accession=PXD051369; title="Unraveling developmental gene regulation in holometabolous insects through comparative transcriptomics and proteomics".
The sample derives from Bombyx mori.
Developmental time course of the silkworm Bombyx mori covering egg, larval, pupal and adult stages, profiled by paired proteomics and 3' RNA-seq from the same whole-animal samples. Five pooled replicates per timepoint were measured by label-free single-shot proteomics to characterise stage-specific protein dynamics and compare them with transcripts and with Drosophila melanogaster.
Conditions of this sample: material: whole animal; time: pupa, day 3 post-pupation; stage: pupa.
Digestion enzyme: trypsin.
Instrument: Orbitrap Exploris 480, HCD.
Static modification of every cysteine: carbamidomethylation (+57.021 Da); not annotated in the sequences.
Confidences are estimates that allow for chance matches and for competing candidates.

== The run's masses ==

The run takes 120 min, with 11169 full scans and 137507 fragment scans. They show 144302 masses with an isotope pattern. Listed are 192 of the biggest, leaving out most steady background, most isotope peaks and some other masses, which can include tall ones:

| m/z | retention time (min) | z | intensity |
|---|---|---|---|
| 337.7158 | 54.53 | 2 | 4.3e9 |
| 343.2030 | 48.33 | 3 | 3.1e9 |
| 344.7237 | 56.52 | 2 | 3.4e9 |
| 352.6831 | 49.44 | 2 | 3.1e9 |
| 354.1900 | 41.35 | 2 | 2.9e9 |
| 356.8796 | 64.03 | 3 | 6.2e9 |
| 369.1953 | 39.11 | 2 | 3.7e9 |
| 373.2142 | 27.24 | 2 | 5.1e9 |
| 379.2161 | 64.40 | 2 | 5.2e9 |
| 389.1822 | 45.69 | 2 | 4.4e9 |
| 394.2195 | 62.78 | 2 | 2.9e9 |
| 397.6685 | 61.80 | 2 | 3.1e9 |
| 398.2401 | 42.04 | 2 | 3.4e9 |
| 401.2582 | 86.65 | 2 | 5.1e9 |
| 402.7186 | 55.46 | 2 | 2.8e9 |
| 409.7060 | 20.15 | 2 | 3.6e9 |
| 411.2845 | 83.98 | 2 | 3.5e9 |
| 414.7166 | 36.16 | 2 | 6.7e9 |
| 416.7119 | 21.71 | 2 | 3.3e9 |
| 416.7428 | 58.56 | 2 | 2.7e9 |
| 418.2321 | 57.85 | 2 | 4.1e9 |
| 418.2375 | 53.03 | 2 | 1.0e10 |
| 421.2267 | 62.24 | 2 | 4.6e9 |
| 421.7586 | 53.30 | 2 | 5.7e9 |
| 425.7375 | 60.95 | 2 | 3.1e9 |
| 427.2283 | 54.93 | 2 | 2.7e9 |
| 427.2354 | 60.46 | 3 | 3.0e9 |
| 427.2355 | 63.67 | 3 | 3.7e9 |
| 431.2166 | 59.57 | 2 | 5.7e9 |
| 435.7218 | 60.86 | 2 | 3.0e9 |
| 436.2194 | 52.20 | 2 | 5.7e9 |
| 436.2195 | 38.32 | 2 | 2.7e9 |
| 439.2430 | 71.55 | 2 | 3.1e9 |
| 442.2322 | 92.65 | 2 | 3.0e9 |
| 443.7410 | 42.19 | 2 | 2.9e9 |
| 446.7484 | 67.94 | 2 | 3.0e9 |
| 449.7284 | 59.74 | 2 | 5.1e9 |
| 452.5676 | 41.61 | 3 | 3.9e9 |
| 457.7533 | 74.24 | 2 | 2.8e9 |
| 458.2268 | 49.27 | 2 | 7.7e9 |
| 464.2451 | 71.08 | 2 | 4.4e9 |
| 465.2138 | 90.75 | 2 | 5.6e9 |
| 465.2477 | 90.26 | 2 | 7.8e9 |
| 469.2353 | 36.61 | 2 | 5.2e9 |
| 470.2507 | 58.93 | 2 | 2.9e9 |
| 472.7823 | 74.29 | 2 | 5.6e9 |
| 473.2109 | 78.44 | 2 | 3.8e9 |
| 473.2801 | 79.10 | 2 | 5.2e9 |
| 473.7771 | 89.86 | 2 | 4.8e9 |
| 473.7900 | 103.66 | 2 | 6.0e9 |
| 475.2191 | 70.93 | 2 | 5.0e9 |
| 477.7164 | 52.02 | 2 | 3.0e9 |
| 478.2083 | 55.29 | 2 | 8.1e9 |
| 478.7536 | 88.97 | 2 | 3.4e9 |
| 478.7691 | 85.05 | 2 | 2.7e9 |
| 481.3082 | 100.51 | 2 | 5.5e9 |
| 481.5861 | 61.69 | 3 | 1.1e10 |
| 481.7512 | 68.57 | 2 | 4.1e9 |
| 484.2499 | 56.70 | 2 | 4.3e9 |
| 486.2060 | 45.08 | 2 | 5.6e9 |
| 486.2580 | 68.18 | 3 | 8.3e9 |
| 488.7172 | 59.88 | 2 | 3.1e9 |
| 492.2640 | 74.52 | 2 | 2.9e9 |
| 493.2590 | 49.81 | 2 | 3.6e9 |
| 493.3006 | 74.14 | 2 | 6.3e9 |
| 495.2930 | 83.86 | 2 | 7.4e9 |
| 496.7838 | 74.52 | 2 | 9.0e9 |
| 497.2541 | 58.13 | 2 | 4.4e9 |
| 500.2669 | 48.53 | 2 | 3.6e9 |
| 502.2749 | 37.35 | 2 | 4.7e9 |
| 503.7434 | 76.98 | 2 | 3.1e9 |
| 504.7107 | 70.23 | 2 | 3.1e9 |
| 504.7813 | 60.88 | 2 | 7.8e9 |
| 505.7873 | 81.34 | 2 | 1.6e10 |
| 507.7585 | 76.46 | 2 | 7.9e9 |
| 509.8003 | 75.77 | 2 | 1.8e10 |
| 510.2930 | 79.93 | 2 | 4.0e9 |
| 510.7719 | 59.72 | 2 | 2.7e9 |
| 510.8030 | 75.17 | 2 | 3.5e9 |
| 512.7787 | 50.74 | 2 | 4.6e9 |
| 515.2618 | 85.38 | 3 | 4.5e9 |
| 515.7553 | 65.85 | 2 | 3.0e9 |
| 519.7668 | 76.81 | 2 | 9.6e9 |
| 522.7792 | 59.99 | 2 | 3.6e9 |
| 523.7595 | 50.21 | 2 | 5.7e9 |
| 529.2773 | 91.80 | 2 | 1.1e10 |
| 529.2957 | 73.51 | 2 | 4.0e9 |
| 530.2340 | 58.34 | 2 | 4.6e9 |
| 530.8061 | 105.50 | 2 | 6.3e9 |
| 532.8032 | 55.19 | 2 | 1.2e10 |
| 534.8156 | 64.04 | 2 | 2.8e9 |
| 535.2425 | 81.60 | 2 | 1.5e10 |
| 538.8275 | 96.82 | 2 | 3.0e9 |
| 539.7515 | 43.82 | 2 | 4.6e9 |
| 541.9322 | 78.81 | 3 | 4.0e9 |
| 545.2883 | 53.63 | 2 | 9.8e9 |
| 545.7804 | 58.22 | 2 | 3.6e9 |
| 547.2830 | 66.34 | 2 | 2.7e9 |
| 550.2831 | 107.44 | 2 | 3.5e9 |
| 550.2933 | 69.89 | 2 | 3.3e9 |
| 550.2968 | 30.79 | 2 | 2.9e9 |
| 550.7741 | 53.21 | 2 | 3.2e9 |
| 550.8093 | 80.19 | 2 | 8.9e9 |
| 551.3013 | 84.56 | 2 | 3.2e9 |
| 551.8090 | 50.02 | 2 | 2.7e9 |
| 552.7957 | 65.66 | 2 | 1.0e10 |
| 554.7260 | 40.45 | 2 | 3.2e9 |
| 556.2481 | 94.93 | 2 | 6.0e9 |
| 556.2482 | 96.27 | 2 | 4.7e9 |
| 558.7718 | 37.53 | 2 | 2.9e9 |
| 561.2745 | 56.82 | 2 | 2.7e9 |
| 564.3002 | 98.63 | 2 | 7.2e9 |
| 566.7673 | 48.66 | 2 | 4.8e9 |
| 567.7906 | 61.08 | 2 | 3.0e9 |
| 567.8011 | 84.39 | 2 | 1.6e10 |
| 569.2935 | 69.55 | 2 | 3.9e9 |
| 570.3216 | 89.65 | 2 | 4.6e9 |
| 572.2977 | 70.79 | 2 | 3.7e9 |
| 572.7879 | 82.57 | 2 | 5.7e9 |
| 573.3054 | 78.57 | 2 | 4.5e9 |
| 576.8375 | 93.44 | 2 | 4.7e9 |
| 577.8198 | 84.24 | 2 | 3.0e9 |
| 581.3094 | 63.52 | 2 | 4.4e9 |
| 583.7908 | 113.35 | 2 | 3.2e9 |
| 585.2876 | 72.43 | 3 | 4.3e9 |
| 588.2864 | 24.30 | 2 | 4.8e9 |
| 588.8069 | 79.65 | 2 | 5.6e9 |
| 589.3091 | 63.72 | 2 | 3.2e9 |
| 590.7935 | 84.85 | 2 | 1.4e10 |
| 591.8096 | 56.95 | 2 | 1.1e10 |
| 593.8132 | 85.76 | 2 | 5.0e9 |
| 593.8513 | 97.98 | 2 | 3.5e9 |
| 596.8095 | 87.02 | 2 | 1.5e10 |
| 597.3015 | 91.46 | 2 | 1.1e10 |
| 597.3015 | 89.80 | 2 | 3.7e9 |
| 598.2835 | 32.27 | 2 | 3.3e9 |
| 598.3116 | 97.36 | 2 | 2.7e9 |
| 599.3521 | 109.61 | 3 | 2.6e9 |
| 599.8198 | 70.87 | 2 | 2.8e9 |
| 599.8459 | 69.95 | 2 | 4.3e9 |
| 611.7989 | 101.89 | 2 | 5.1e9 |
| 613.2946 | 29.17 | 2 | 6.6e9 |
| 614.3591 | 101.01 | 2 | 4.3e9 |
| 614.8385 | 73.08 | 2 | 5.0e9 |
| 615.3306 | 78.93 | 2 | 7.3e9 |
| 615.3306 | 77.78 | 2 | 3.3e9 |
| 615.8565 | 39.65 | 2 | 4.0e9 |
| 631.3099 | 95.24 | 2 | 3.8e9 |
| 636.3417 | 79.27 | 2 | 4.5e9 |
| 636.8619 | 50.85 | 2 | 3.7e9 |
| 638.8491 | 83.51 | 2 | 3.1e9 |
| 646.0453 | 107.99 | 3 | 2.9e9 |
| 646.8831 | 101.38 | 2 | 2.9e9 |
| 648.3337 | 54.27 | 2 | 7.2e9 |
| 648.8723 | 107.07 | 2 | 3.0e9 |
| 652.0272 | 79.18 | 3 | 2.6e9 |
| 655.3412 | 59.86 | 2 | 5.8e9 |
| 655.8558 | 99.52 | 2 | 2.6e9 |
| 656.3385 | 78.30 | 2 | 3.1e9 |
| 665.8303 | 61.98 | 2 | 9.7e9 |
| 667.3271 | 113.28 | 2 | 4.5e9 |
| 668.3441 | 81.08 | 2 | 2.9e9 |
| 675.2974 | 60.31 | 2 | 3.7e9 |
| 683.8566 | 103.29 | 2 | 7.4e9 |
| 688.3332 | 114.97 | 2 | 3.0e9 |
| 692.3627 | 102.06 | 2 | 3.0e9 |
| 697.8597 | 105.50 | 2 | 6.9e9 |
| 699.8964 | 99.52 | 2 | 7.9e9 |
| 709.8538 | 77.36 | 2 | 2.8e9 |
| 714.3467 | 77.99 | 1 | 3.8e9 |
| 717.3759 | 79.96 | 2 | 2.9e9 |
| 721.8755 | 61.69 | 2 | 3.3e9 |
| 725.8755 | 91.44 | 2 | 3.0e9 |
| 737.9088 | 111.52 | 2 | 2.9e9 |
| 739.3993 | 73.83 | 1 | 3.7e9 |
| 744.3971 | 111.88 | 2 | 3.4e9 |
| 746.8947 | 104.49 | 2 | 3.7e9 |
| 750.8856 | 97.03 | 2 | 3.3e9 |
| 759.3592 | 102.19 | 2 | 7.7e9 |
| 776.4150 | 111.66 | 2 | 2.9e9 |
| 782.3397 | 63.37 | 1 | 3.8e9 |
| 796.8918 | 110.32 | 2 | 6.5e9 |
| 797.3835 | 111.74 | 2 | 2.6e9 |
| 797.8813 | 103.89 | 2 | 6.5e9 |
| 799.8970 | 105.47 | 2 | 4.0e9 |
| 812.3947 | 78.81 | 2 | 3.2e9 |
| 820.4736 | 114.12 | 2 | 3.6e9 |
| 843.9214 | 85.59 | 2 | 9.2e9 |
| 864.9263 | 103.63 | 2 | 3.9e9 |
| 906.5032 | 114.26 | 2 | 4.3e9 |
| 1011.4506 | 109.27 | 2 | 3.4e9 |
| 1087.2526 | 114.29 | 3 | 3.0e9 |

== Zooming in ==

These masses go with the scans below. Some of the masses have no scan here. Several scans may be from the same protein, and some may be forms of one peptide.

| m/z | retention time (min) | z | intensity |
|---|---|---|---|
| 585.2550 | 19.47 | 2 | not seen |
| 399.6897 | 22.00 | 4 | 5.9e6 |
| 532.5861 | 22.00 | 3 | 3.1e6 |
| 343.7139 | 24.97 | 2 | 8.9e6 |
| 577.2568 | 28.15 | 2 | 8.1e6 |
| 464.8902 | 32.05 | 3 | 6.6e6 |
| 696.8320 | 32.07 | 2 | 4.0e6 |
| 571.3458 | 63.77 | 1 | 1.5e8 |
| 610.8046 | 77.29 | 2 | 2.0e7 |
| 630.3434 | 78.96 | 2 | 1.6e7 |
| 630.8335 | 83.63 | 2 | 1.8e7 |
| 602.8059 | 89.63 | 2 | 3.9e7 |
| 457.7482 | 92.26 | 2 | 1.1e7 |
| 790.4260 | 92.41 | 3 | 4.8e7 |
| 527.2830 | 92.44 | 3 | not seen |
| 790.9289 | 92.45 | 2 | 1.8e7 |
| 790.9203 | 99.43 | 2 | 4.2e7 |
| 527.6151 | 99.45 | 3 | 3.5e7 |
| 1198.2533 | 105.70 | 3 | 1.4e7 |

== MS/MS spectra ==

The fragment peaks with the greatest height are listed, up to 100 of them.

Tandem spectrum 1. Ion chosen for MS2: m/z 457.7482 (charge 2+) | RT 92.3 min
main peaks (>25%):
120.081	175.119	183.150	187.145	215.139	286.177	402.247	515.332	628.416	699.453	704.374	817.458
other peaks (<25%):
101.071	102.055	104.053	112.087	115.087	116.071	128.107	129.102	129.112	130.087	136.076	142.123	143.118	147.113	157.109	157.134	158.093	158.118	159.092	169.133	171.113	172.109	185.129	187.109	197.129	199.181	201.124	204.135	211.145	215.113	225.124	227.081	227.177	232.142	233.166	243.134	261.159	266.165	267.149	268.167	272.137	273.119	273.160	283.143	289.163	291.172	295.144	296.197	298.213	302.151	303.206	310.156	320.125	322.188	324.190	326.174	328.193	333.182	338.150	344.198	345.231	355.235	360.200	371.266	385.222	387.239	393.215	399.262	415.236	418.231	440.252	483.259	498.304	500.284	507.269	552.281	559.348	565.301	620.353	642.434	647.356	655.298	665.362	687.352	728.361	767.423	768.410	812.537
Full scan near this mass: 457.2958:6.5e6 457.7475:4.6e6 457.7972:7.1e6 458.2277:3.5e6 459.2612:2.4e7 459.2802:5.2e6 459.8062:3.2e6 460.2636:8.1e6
Best candidate: FFIFAGGR, 99%
Fragment ions:
175.12	y1
232.14	y2
289.16	y3
360.20	y4
507.27	y5
620.35	y6
767.42	y7
295.14	b2
157.11	y1-H2O
158.09	y1-NH3
215.11	y2-NH3
272.14	y3-NH3
267.15	a2
112.09	immonium R-NH3
120.08	immonium F
129.11	immonium R
Looks chimeric with: TLAILGLGR (2+, m/z 457.30): b2 215.14, b3 286.18, b4 399.26, y4 402.25, y5 515.33, y6 628.42, y7 699.45, y8 812.54

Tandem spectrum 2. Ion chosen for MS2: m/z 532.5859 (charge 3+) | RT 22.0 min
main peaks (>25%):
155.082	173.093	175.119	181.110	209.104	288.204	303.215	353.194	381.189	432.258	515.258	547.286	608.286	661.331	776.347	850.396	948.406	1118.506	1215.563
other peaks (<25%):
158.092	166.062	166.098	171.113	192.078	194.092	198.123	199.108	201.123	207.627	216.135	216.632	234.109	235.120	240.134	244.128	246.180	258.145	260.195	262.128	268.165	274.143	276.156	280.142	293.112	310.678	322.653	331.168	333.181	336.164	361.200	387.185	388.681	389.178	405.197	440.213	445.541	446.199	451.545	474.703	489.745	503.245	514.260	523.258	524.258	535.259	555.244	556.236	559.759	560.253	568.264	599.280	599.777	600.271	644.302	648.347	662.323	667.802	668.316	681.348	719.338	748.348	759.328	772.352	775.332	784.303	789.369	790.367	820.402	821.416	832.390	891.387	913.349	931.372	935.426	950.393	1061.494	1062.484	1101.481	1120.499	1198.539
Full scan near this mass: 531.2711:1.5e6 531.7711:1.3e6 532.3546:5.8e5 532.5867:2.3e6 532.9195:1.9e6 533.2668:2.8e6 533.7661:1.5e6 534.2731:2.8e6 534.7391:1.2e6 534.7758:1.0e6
Best candidate: TAAHPGLGDDNDEKR, 99%
Fragment ions:
175.12	y1
303.22	y2
432.26	y3
216.63	y3²⁺
547.29	y4
274.14	y4²⁺
661.33	y5
331.17	y5²⁺
776.35	y6
388.68	y6²⁺
891.39	y7
446.20	y7²⁺
948.41	y8
474.70	y8²⁺
1061.49	y9
1118.51	y10
559.76	y10²⁺
1215.56	y11
608.29	y11²⁺
451.55	y12³⁺
173.09	b2
244.13	b3
381.19	b4
535.26	b6
648.35	b7
353.19	b8²⁺
820.40	b9
935.43	b10
158.09	y1-NH3
207.63	y3-H2O²⁺
644.30	y5-NH3
322.65	y5-NH3²⁺
759.33	y6-NH3
931.37	y8-NH3
1101.48	y10-NH3
1198.54	y11-NH3
599.28	y11-H2O²⁺
599.78	y11-NH3²⁺
667.80	y12-H2O²⁺
155.08	b2-H2O
216.14	a3
171.11	internal-GL
181.11	internal-AH-CO
209.10	internal-AH
235.12	internal-HP
240.13	internal-EK-H2O
258.15	internal-EK
268.17	internal-PGL
280.14	internal-AAH
440.21	internal-PGLGD
555.24	internal-PGLGDD

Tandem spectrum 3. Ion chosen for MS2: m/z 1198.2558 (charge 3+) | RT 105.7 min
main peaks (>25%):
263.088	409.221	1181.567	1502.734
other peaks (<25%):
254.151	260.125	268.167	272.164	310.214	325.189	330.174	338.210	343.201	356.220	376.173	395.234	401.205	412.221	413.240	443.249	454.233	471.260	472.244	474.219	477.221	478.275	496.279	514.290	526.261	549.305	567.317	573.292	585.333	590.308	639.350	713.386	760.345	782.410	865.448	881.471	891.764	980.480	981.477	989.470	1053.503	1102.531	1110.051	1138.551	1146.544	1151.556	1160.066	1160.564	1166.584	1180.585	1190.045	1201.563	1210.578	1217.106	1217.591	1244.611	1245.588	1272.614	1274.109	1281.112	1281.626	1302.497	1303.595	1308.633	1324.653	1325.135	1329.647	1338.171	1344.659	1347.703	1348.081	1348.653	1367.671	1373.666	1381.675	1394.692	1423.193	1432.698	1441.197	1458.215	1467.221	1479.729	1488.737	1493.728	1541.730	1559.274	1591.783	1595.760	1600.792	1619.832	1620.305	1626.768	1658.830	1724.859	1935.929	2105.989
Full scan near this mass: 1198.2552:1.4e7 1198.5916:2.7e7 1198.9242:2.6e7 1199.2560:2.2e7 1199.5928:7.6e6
Best candidate: EILGTAQSVGCTVEGRPPHDLIDDINSGALTIDE, 90%
Fragment ions:
263.09	y2
376.17	y3
477.22	y4
590.31	y5
1488.74	y14
356.22	b3
413.24	b4
514.29	b5
585.33	b6
713.39	b7
1217.59	b12
1502.73	b15
1658.83	b16
1281.11	b24²⁺
1394.69	b26²⁺
338.21	b3-H2O
395.23	b4-H2O
496.28	b5-H2O
567.32	b6-H2O
782.41	b8-H2O
881.47	b9-H2O
1272.61	b24-NH3²⁺
1458.22	b28-NH3²⁺
1493.73	b29-NH3²⁺
1600.79	b31-NH3²⁺
254.15	internal-LGT-H2O
272.16	internal-LGT
343.20	internal-LGTA

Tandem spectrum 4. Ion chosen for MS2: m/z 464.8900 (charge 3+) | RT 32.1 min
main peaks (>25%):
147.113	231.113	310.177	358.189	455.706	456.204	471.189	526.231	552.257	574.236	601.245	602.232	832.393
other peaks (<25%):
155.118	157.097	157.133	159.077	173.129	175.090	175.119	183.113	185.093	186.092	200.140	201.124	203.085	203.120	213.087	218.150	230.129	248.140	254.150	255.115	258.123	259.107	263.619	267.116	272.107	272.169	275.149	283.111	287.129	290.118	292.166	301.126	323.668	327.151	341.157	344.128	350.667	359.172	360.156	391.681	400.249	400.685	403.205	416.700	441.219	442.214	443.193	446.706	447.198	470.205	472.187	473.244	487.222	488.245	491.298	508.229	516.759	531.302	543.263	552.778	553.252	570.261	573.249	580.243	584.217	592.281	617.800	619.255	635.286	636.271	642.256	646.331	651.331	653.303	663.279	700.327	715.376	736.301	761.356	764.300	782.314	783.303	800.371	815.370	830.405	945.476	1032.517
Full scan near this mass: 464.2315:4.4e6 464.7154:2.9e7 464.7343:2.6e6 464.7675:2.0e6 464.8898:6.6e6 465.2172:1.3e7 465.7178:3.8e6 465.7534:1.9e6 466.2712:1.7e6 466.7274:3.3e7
Best candidate: GTMASIADDKNNR, 99%
Fragment ions:
175.12	y1
403.21	y3
531.30	y4
646.33	y5
323.67	y5²⁺
761.36	y6
832.39	y7
416.70	y7²⁺
945.48	y8
473.24	y8²⁺
1032.52	y9
516.76	y9²⁺
617.80	y11²⁺
159.08	b2
290.12	b3
815.37	y7-NH3
272.11	b3-H2O
543.26	b6-H2O
487.22	b10-NH3²⁺

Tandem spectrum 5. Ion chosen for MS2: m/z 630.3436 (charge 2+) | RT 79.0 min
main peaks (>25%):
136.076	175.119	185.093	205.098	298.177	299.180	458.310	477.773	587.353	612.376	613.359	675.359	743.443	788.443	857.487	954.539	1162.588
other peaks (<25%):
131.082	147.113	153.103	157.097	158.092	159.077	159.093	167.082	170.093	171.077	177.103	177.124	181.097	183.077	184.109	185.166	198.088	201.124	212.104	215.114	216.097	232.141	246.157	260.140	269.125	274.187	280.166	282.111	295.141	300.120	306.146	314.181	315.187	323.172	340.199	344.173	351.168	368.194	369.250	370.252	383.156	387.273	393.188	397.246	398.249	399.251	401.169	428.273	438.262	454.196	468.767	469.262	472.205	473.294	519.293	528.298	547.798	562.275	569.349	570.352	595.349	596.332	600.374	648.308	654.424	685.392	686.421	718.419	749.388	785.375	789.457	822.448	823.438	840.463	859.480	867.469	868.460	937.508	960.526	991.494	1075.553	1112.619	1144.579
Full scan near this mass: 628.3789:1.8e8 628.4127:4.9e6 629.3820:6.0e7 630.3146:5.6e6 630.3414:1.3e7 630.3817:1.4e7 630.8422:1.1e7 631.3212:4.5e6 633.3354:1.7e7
Best candidate: FGTPNGVEALVR, 99%
Fragment ions:
175.12	y1
274.19	y2
387.27	y3
458.31	y4
587.35	y5
686.42	y6
743.44	y7
857.49	y8
954.54	y9
477.77	y9²⁺
528.30	y10²⁺
1112.62	y11
205.10	b2
306.15	b3
158.09	y1-NH3
840.46	y8-NH3
937.51	y9-NH3
468.77	y9-H2O²⁺
469.26	y9-NH3²⁺
519.29	y10-H2O²⁺
547.80	y11-H2O²⁺
177.10	a2
269.13	internal-PNG
368.19	internal-PNGV

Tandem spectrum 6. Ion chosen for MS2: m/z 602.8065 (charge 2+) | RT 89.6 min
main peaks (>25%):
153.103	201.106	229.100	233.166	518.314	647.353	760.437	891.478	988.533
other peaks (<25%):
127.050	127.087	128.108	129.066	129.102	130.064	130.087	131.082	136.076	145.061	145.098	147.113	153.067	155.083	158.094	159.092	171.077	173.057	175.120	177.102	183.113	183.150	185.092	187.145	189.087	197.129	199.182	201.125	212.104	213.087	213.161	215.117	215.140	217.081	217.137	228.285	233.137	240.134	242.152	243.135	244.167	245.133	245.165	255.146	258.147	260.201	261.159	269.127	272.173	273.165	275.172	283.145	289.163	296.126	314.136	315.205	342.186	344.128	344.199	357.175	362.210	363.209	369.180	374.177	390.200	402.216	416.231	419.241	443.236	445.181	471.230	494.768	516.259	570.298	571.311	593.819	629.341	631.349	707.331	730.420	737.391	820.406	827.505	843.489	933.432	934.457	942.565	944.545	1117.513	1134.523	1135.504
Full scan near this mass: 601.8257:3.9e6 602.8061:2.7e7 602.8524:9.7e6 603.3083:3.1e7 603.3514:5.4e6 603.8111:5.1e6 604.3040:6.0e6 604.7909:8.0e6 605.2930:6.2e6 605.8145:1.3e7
Best candidate: TDPMIEVFPR, 99%
Fragment ions:
175.12	y1
272.17	y2
419.24	y3
518.31	y4
647.35	y5
760.44	y6
891.48	y7
988.53	y8
494.77	y8²⁺
217.08	b2
314.14	b3
445.18	b4
158.09	y1-NH3
255.15	y2-NH3
402.22	y3-NH3
629.34	y5-H2O
296.13	b3-H2O
189.09	a2
185.09	internal-DP-CO
201.11	internal-PM-CO
213.09	internal-DP
215.14	internal-IE-CO
217.14	internal-MI-CO
229.10	internal-PM
243.14	internal-IE
245.13	internal-MI
342.19	internal-PMI
344.13	internal-DPM
344.20	internal-VFP
374.18	internal-MIE
471.23	internal-PMIE
570.30	internal-PMIEV

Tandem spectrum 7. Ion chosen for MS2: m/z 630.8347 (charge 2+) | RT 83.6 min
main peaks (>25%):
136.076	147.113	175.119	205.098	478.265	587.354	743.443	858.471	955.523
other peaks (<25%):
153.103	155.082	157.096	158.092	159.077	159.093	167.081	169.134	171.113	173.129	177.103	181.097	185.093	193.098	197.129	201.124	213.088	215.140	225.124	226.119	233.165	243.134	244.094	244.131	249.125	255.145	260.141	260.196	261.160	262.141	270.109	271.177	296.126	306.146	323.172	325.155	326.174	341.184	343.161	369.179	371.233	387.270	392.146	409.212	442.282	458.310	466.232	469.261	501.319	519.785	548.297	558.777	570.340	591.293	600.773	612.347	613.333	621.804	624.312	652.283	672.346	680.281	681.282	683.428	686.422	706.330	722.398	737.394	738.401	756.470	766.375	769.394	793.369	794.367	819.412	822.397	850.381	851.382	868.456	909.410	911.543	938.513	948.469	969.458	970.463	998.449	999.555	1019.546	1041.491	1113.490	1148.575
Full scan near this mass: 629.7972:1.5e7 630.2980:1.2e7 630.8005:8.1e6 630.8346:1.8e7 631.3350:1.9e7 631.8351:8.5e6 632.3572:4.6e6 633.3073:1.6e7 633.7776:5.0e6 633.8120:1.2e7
Against scan 5, this peptide measures about 0.98 Da heavier. Recurring here: scan 5's b2, b3, y1, y3, y4, y5, y6 and y7. Shifted by that mass, divided by the ion's charge: that scan's y8 to 858.47, y9 to 955.52, y9²⁺ to 478.27.
Best candidate: FGTPN(deam)GVEALVR, 99%
Fragment ions:
175.12	y1
387.27	y3
458.31	y4
587.35	y5
686.42	y6
743.44	y7
858.47	y8
955.52	y9
478.27	y9²⁺
205.10	b2
306.15	b3
158.09	y1-NH3
469.26	y9-H2O²⁺
519.79	y10-H2O²⁺
548.30	y11-H2O²⁺
970.46	b10-NH3
177.10	a2
157.10	internal-GV
159.08	internal-GT
185.09	internal-PN(deam)-CO
213.09	internal-PN(deam)
270.11	internal-PN(deam)G
369.18	internal-PN(deam)GV

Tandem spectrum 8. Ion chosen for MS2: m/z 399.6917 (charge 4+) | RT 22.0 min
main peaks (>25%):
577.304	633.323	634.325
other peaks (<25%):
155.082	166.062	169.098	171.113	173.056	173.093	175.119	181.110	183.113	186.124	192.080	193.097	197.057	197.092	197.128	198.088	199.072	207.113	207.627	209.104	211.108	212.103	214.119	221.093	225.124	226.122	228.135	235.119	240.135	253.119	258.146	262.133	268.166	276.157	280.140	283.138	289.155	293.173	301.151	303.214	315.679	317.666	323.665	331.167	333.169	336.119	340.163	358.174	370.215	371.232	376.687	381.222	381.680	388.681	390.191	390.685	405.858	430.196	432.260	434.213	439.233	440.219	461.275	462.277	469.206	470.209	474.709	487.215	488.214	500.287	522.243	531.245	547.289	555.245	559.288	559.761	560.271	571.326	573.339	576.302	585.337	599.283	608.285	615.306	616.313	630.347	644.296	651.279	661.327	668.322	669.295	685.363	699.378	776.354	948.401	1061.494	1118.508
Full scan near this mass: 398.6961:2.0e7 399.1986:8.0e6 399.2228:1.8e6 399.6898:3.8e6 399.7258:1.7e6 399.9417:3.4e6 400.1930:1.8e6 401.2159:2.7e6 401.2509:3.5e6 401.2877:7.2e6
The same neutral mass as scan 2, at another charge and at about the same time. The peaks in common include scan 2's y6, y6²⁺, y8, y8²⁺, y9, y10, y10²⁺ and y11²⁺.
Best candidate: TAAHPGLGDDNDEKR, 99%
Fragment ions:
175.12	y1
303.21	y2
432.26	y3
547.29	y4
661.33	y5
331.17	y5²⁺
776.35	y6
388.68	y6²⁺
948.40	y8
474.71	y8²⁺
1061.49	y9
531.25	y9²⁺
1118.51	y10
559.76	y10²⁺
608.29	y11²⁺
405.86	y11³⁺
173.09	b2
207.63	y3-H2O²⁺
644.30	y5-NH3
522.24	y9-H2O²⁺
599.28	y11-H2O²⁺
155.08	b2-H2O
226.12	b3-H2O

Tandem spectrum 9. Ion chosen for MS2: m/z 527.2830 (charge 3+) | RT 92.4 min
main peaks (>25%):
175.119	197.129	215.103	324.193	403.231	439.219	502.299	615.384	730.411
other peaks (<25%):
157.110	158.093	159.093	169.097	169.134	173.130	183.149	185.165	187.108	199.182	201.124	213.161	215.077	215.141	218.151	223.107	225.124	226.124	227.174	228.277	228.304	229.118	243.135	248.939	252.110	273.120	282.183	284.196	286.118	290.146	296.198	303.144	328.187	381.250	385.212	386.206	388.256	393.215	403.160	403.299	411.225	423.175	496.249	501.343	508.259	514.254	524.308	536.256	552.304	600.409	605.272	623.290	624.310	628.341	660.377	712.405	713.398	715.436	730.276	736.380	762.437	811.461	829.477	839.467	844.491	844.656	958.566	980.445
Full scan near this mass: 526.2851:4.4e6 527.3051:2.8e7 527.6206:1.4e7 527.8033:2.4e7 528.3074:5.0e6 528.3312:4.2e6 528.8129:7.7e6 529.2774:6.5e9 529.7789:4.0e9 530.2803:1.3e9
Best candidate: HNGNISLEDVIGIAK, 90%
Fragment ions:
218.15	y2
388.26	y4
501.34	y5
600.41	y6
715.44	y7
252.11	b2
423.18	b4
536.26	b5
623.29	b6
736.38	b7
980.45	b9
201.12	y2-NH3
303.14	b6-H2O²⁺

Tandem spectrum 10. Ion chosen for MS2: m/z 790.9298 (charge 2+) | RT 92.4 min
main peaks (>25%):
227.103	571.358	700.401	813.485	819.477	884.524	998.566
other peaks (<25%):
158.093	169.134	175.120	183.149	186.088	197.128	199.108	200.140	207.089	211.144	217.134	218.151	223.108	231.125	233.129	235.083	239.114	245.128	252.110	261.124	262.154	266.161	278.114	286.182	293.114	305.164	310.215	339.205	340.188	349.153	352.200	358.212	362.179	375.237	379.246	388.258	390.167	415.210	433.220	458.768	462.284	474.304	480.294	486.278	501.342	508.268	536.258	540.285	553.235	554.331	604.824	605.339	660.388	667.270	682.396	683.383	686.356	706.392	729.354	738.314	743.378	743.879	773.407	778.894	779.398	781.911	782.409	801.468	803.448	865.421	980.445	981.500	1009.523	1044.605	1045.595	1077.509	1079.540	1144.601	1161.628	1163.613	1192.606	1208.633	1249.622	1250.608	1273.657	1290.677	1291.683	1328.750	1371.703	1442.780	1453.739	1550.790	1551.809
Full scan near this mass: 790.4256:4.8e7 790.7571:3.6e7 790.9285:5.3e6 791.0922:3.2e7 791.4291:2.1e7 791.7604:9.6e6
Best candidate: HNGNISLEDVIGIAK with an M+1 precursor, 90%
Fragment ions:
218.15	y2
388.26	y4
501.34	y5
1044.61	y10
1328.75	y13
1442.78	y14
252.11	b2
536.26	b5
865.42	b8
433.22	b8²⁺
980.45	b9
1192.61	b11
1249.62	b12
200.14	y2-H2O
235.08	b2-NH3
508.27	a5
781.91	p-NH3²⁺
782.41	p-NH3²⁺ iso1

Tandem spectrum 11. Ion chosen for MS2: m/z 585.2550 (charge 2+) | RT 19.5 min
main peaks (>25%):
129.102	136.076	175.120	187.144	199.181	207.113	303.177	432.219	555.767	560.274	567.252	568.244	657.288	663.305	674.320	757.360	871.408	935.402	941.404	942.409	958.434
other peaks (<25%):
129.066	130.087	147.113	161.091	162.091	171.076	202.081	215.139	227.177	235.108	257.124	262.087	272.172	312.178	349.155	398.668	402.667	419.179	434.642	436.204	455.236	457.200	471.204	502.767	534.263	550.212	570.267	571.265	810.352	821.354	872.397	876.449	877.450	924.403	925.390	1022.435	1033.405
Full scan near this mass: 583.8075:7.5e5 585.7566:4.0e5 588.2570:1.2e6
Best candidate: FSNM(ox)NQEQR, 99%
Fragment ions:
175.12	y1
303.18	y2
432.22	y3
560.27	y4
674.32	y5
821.35	y6
935.40	y7
1022.44	y8
235.11	b2
349.16	b3
657.29	y5-NH3
757.36	y6-CH4SO
402.67	y6-NH3²⁺
871.41	y7-CH4SO
958.43	y8-CH4SO
207.11	a2

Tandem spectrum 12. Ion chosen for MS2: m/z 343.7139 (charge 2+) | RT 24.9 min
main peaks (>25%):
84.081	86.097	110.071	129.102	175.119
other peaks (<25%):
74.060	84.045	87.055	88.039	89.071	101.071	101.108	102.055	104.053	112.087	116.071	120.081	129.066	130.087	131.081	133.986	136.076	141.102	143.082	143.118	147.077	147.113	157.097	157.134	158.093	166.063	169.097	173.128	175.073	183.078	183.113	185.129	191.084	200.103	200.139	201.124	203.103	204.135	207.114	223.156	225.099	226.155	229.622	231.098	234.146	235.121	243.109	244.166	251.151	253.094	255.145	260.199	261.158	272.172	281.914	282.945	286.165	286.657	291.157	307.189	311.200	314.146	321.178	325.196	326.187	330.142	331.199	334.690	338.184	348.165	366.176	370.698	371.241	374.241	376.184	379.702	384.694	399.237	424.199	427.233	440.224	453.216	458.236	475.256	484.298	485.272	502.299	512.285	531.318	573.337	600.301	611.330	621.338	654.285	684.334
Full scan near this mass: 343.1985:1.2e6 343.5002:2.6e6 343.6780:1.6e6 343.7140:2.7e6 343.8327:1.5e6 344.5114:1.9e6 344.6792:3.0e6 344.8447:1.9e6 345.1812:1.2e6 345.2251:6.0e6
Best candidate: LAAGNLK, 40%
Fragment ions:
147.11	y1
260.20	y2
374.24	y3
502.30	y5
573.34	y6
185.13	b2
427.23	b5
129.10	y1-H2O
130.09	y1-NH3
485.27	y5-NH3
157.13	a2
399.24	a5
200.10	internal-AAG
243.11	internal-AGN
314.15	internal-AAGN
84.08	immonium K-NH3
86.10	immonium L/I
87.06	immonium N
101.11	immonium K

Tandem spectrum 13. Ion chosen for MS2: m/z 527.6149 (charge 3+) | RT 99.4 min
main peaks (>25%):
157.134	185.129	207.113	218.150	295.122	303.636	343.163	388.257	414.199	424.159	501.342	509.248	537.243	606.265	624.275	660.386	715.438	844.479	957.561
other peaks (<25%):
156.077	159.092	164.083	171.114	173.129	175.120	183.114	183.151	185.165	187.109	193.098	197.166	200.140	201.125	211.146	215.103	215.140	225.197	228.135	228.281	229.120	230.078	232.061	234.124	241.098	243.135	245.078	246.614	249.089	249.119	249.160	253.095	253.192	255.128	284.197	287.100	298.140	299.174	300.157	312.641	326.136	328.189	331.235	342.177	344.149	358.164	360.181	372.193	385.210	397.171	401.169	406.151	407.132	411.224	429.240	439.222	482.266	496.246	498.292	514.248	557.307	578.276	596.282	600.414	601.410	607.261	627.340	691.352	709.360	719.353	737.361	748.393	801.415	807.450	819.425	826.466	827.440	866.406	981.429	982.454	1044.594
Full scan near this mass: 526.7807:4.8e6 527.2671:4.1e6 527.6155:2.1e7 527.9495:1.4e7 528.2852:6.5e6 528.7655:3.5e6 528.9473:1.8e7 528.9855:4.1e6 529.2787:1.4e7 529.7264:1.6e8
Relative to scan 9, the neutral mass is about 1.00 Da heavier. The peaks in common include that scan's y2, y4, y5, y6 and y7. Shifted by that mass: scan 9's b5 to 537.24, b6 to 624.28, b7 to 737.36, b9 to 981.43.
Best candidate: HN(deam)GNISLEDVIGIAK, 95%
Fragment ions:
218.15	y2
331.24	y3
388.26	y4
501.34	y5
600.41	y6
715.44	y7
844.48	y8
957.56	y9
1044.59	y10
253.10	b2
424.16	b4
537.24	b5
624.28	b6
312.64	b6²⁺
737.36	b7
866.41	b8
981.43	b9
200.14	y2-H2O
201.13	y2-NH3
826.47	y8-H2O
406.15	b4-H2O
407.13	b4-NH3
606.27	b6-H2O
303.64	b6-H2O²⁺
719.35	b7-H2O
360.18	b7-H2O²⁺
709.36	b14-NH3²⁺
509.25	a5
596.28	a6
157.13	internal-IA-CO
171.11	internal-IG
185.13	internal-IA
187.11	internal-DV-CO
215.10	internal-DV
215.14	internal-LE-CO
228.14	internal-NI
243.14	internal-LE
245.08	internal-ED
284.20	internal-IGI
287.10	internal-N(deam)GN
328.19	internal-DVI
358.16	internal-LED
385.21	internal-DVIG

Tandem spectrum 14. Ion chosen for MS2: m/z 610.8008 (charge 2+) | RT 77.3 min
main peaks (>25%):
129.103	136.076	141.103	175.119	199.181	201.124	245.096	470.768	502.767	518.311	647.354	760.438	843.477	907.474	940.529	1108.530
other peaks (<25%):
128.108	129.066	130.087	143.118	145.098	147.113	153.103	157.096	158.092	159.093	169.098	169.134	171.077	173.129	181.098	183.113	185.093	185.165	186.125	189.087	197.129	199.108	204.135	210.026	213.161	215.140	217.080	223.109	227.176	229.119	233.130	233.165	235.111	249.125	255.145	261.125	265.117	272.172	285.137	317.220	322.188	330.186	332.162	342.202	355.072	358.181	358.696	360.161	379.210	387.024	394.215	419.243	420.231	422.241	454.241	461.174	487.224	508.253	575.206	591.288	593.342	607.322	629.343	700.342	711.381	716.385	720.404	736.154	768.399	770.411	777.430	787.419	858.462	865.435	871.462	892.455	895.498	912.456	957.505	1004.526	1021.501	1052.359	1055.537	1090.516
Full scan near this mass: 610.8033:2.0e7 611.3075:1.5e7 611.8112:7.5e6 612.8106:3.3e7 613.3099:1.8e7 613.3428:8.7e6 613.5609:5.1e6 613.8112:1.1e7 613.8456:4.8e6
Relative to scan 6, the neutral mass is about 15.99 Da heavier. Shared peaks include that scan's b2, y1, y2, y3, y4, y5 and y6. Moved by the same mass, divided by the ion's charge: that scan's b4 to 461.17, y7 to 907.47, y8 to 1004.53, y8²⁺ to 502.77.
Best candidate: TDPM(ox)IEVFPR, 99%
Fragment ions:
175.12	y1
272.17	y2
419.24	y3
518.31	y4
647.35	y5
760.44	y6
907.47	y7
454.24	y7²⁺
1004.53	y8
502.77	y8²⁺
217.08	b2
461.17	b4
158.09	y1-NH3
255.15	y2-NH3
629.34	y5-H2O
843.48	y7-CH4SO
422.24	y7-CH4SO²⁺
940.53	y8-CH4SO
470.77	y8-CH4SO²⁺
189.09	a2
342.20	internal-IEV
358.18	internal-PM(ox)I
487.22	internal-PM(ox)IE

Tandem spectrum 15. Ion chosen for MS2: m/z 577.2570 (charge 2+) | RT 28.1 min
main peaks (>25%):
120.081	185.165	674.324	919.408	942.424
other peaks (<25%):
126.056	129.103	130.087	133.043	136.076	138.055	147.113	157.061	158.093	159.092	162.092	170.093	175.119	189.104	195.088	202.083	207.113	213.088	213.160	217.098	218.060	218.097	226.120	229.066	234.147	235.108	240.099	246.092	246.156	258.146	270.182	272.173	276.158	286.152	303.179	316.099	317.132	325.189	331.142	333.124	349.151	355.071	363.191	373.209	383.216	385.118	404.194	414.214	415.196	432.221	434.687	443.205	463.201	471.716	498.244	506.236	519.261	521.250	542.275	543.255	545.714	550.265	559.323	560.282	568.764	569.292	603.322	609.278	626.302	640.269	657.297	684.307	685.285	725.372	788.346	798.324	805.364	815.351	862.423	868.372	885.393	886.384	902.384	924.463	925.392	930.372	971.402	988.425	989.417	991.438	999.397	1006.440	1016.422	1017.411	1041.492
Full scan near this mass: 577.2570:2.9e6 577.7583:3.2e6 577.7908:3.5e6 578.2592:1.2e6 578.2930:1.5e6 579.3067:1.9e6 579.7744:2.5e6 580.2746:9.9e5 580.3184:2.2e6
Relative to scan 11, this peptide measures about 16.00 Da lighter. Shared peaks include scan 11's b2, b3, y1, y2, y3, y4 and y5. Moved by the same mass: scan 11's y6 to 805.36, y7 to 919.41, y8 to 1006.44.
Best candidate: FSNMNQEQR, 99%
Fragment ions:
175.12	y1
303.18	y2
432.22	y3
560.28	y4
674.32	y5
805.36	y6
919.41	y7
1006.44	y8
235.11	b2
349.15	b3
158.09	y1-NH3
286.15	y2-NH3
414.21	y3-H2O
415.20	y3-NH3
542.28	y4-H2O
543.26	y4-NH3
657.30	y5-NH3
902.38	y7-NH3
988.43	y8-H2O
989.42	y8-NH3
217.10	b2-H2O
331.14	b3-H2O
207.11	a2
202.08	internal-SN
218.10	internal-NM-CO
246.09	internal-NM
333.12	internal-SNM
120.08	immonium F
Looks chimeric with: IVGCVQDHAR (2+, m/z 577.79): b2 213.16, y2 246.16, b3 270.18, y3 383.22, y4 498.24, y5 626.30, y6 725.37, y8 942.42, y9 1041.49

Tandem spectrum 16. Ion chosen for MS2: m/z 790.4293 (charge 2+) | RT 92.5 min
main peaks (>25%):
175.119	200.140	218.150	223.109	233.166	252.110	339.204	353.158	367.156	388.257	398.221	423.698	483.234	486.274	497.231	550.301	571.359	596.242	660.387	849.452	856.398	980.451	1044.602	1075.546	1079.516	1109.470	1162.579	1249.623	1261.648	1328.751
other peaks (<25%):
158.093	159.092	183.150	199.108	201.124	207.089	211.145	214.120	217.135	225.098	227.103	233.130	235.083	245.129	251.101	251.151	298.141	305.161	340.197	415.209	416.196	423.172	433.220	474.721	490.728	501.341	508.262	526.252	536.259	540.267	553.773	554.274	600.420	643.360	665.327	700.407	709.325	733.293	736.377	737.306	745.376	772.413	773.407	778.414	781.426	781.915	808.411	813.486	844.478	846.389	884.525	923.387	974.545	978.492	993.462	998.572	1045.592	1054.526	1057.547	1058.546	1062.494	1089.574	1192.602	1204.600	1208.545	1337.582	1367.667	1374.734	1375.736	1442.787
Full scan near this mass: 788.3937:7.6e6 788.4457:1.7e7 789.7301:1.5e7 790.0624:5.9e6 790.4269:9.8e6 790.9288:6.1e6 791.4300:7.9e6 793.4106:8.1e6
Same neutral mass as scan 9, in a different charge state and at about the same time. Recurring here: that scan's b4, b5, b7, b9, y2, y4, y5 and y6.
Best candidate: HNGNISLEDVIGIAK, 99%
Fragment ions:
218.15	y2
388.26	y4
501.34	y5
600.42	y6
844.48	y8
1044.60	y10
1328.75	y13
1442.79	y14
252.11	b2
423.17	b4
536.26	b5
736.38	b7
433.22	b8²⁺
980.45	b9
490.73	b9²⁺
1079.52	b10
540.27	b10²⁺
1192.60	b11
1249.62	b12
200.14	y2-H2O
201.12	y2-NH3
235.08	b2-NH3
1062.49	b10-NH3
508.26	a5
781.43	p-H2O²⁺
781.92	p-NH3²⁺
Looks chimeric with: FIHSENQHLVSPEALDFLDR (3+, m/z 789.73): y1 175.12, b3 398.22, y4 550.30, y5 665.33, y6 778.41, y7 849.45, b7 856.40, y8 978.49, b8 993.46, y9 1075.55, y10 1162.58, y11 1261.65, y12 1374.73

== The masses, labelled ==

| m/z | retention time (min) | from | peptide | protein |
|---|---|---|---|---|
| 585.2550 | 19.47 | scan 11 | FSNM(ox)NQEQR | inx3 |
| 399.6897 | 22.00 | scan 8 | TAAHPGLGDDNDEKR | inx3 |
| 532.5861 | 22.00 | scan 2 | TAAHPGLGDDNDEKR | inx3 |
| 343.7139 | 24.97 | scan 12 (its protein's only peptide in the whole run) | LAAGNLK (only a guess) | Transcription initiation factor TFIID subunit 6 (A0A8R2DKI8), if the peptide is right (rests on one peptide) |
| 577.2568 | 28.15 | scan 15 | FSNMNQEQR | inx3 |
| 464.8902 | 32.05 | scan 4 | GTMASIADDKNNR | inx3 |
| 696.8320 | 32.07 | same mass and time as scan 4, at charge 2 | GTMASIADDKNNR | inx3 |
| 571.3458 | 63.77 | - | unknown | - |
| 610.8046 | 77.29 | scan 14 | TDPM(ox)IEVFPR | inx3 |
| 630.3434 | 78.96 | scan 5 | FGTPNGVEALVR | inx3 |
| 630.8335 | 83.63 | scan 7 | FGTPN(deam)GVEALVR | inx3 |
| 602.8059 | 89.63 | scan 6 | TDPMIEVFPR | inx3 |
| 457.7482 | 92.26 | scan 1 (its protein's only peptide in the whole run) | FFIFAGGR | TERF2-interacting telomeric protein 1 Myb domain-containing protein (A0A8R2M799) (rests on one peptide) |
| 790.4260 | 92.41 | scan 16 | HNGNISLEDVIGIAK | RpL12 |
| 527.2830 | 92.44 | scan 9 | HNGNISLEDVIGIAK | RpL12 |
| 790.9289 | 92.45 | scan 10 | HNGNISLEDVIGIAK with an M+1 precursor | RpL12 |
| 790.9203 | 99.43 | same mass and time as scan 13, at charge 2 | HN(deam)GNISLEDVIGIAK | RpL12 |
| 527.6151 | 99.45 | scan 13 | HN(deam)GNISLEDVIGIAK | RpL12 |
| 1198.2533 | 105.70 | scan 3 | EILGTAQSVGCTVEGRPPHDLIDDINSGALTIDE | RpL12 |

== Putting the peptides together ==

- Scans 2, 4, 5, 6, 7, 8, 11, 14 and 15: 5 peptides of Innexin (inx3, B7U9X6). These scans cover residues 90-104, 147-159, 217-235 and 310-321 of its 385 residues.
- Scans 3, 9, 10, 13 and 16: 2 peptides of Large ribosomal subunit protein uL11 (RpL12, Q5UAS7). These scans cover residues 100-114 and 131-164 of its 164 residues.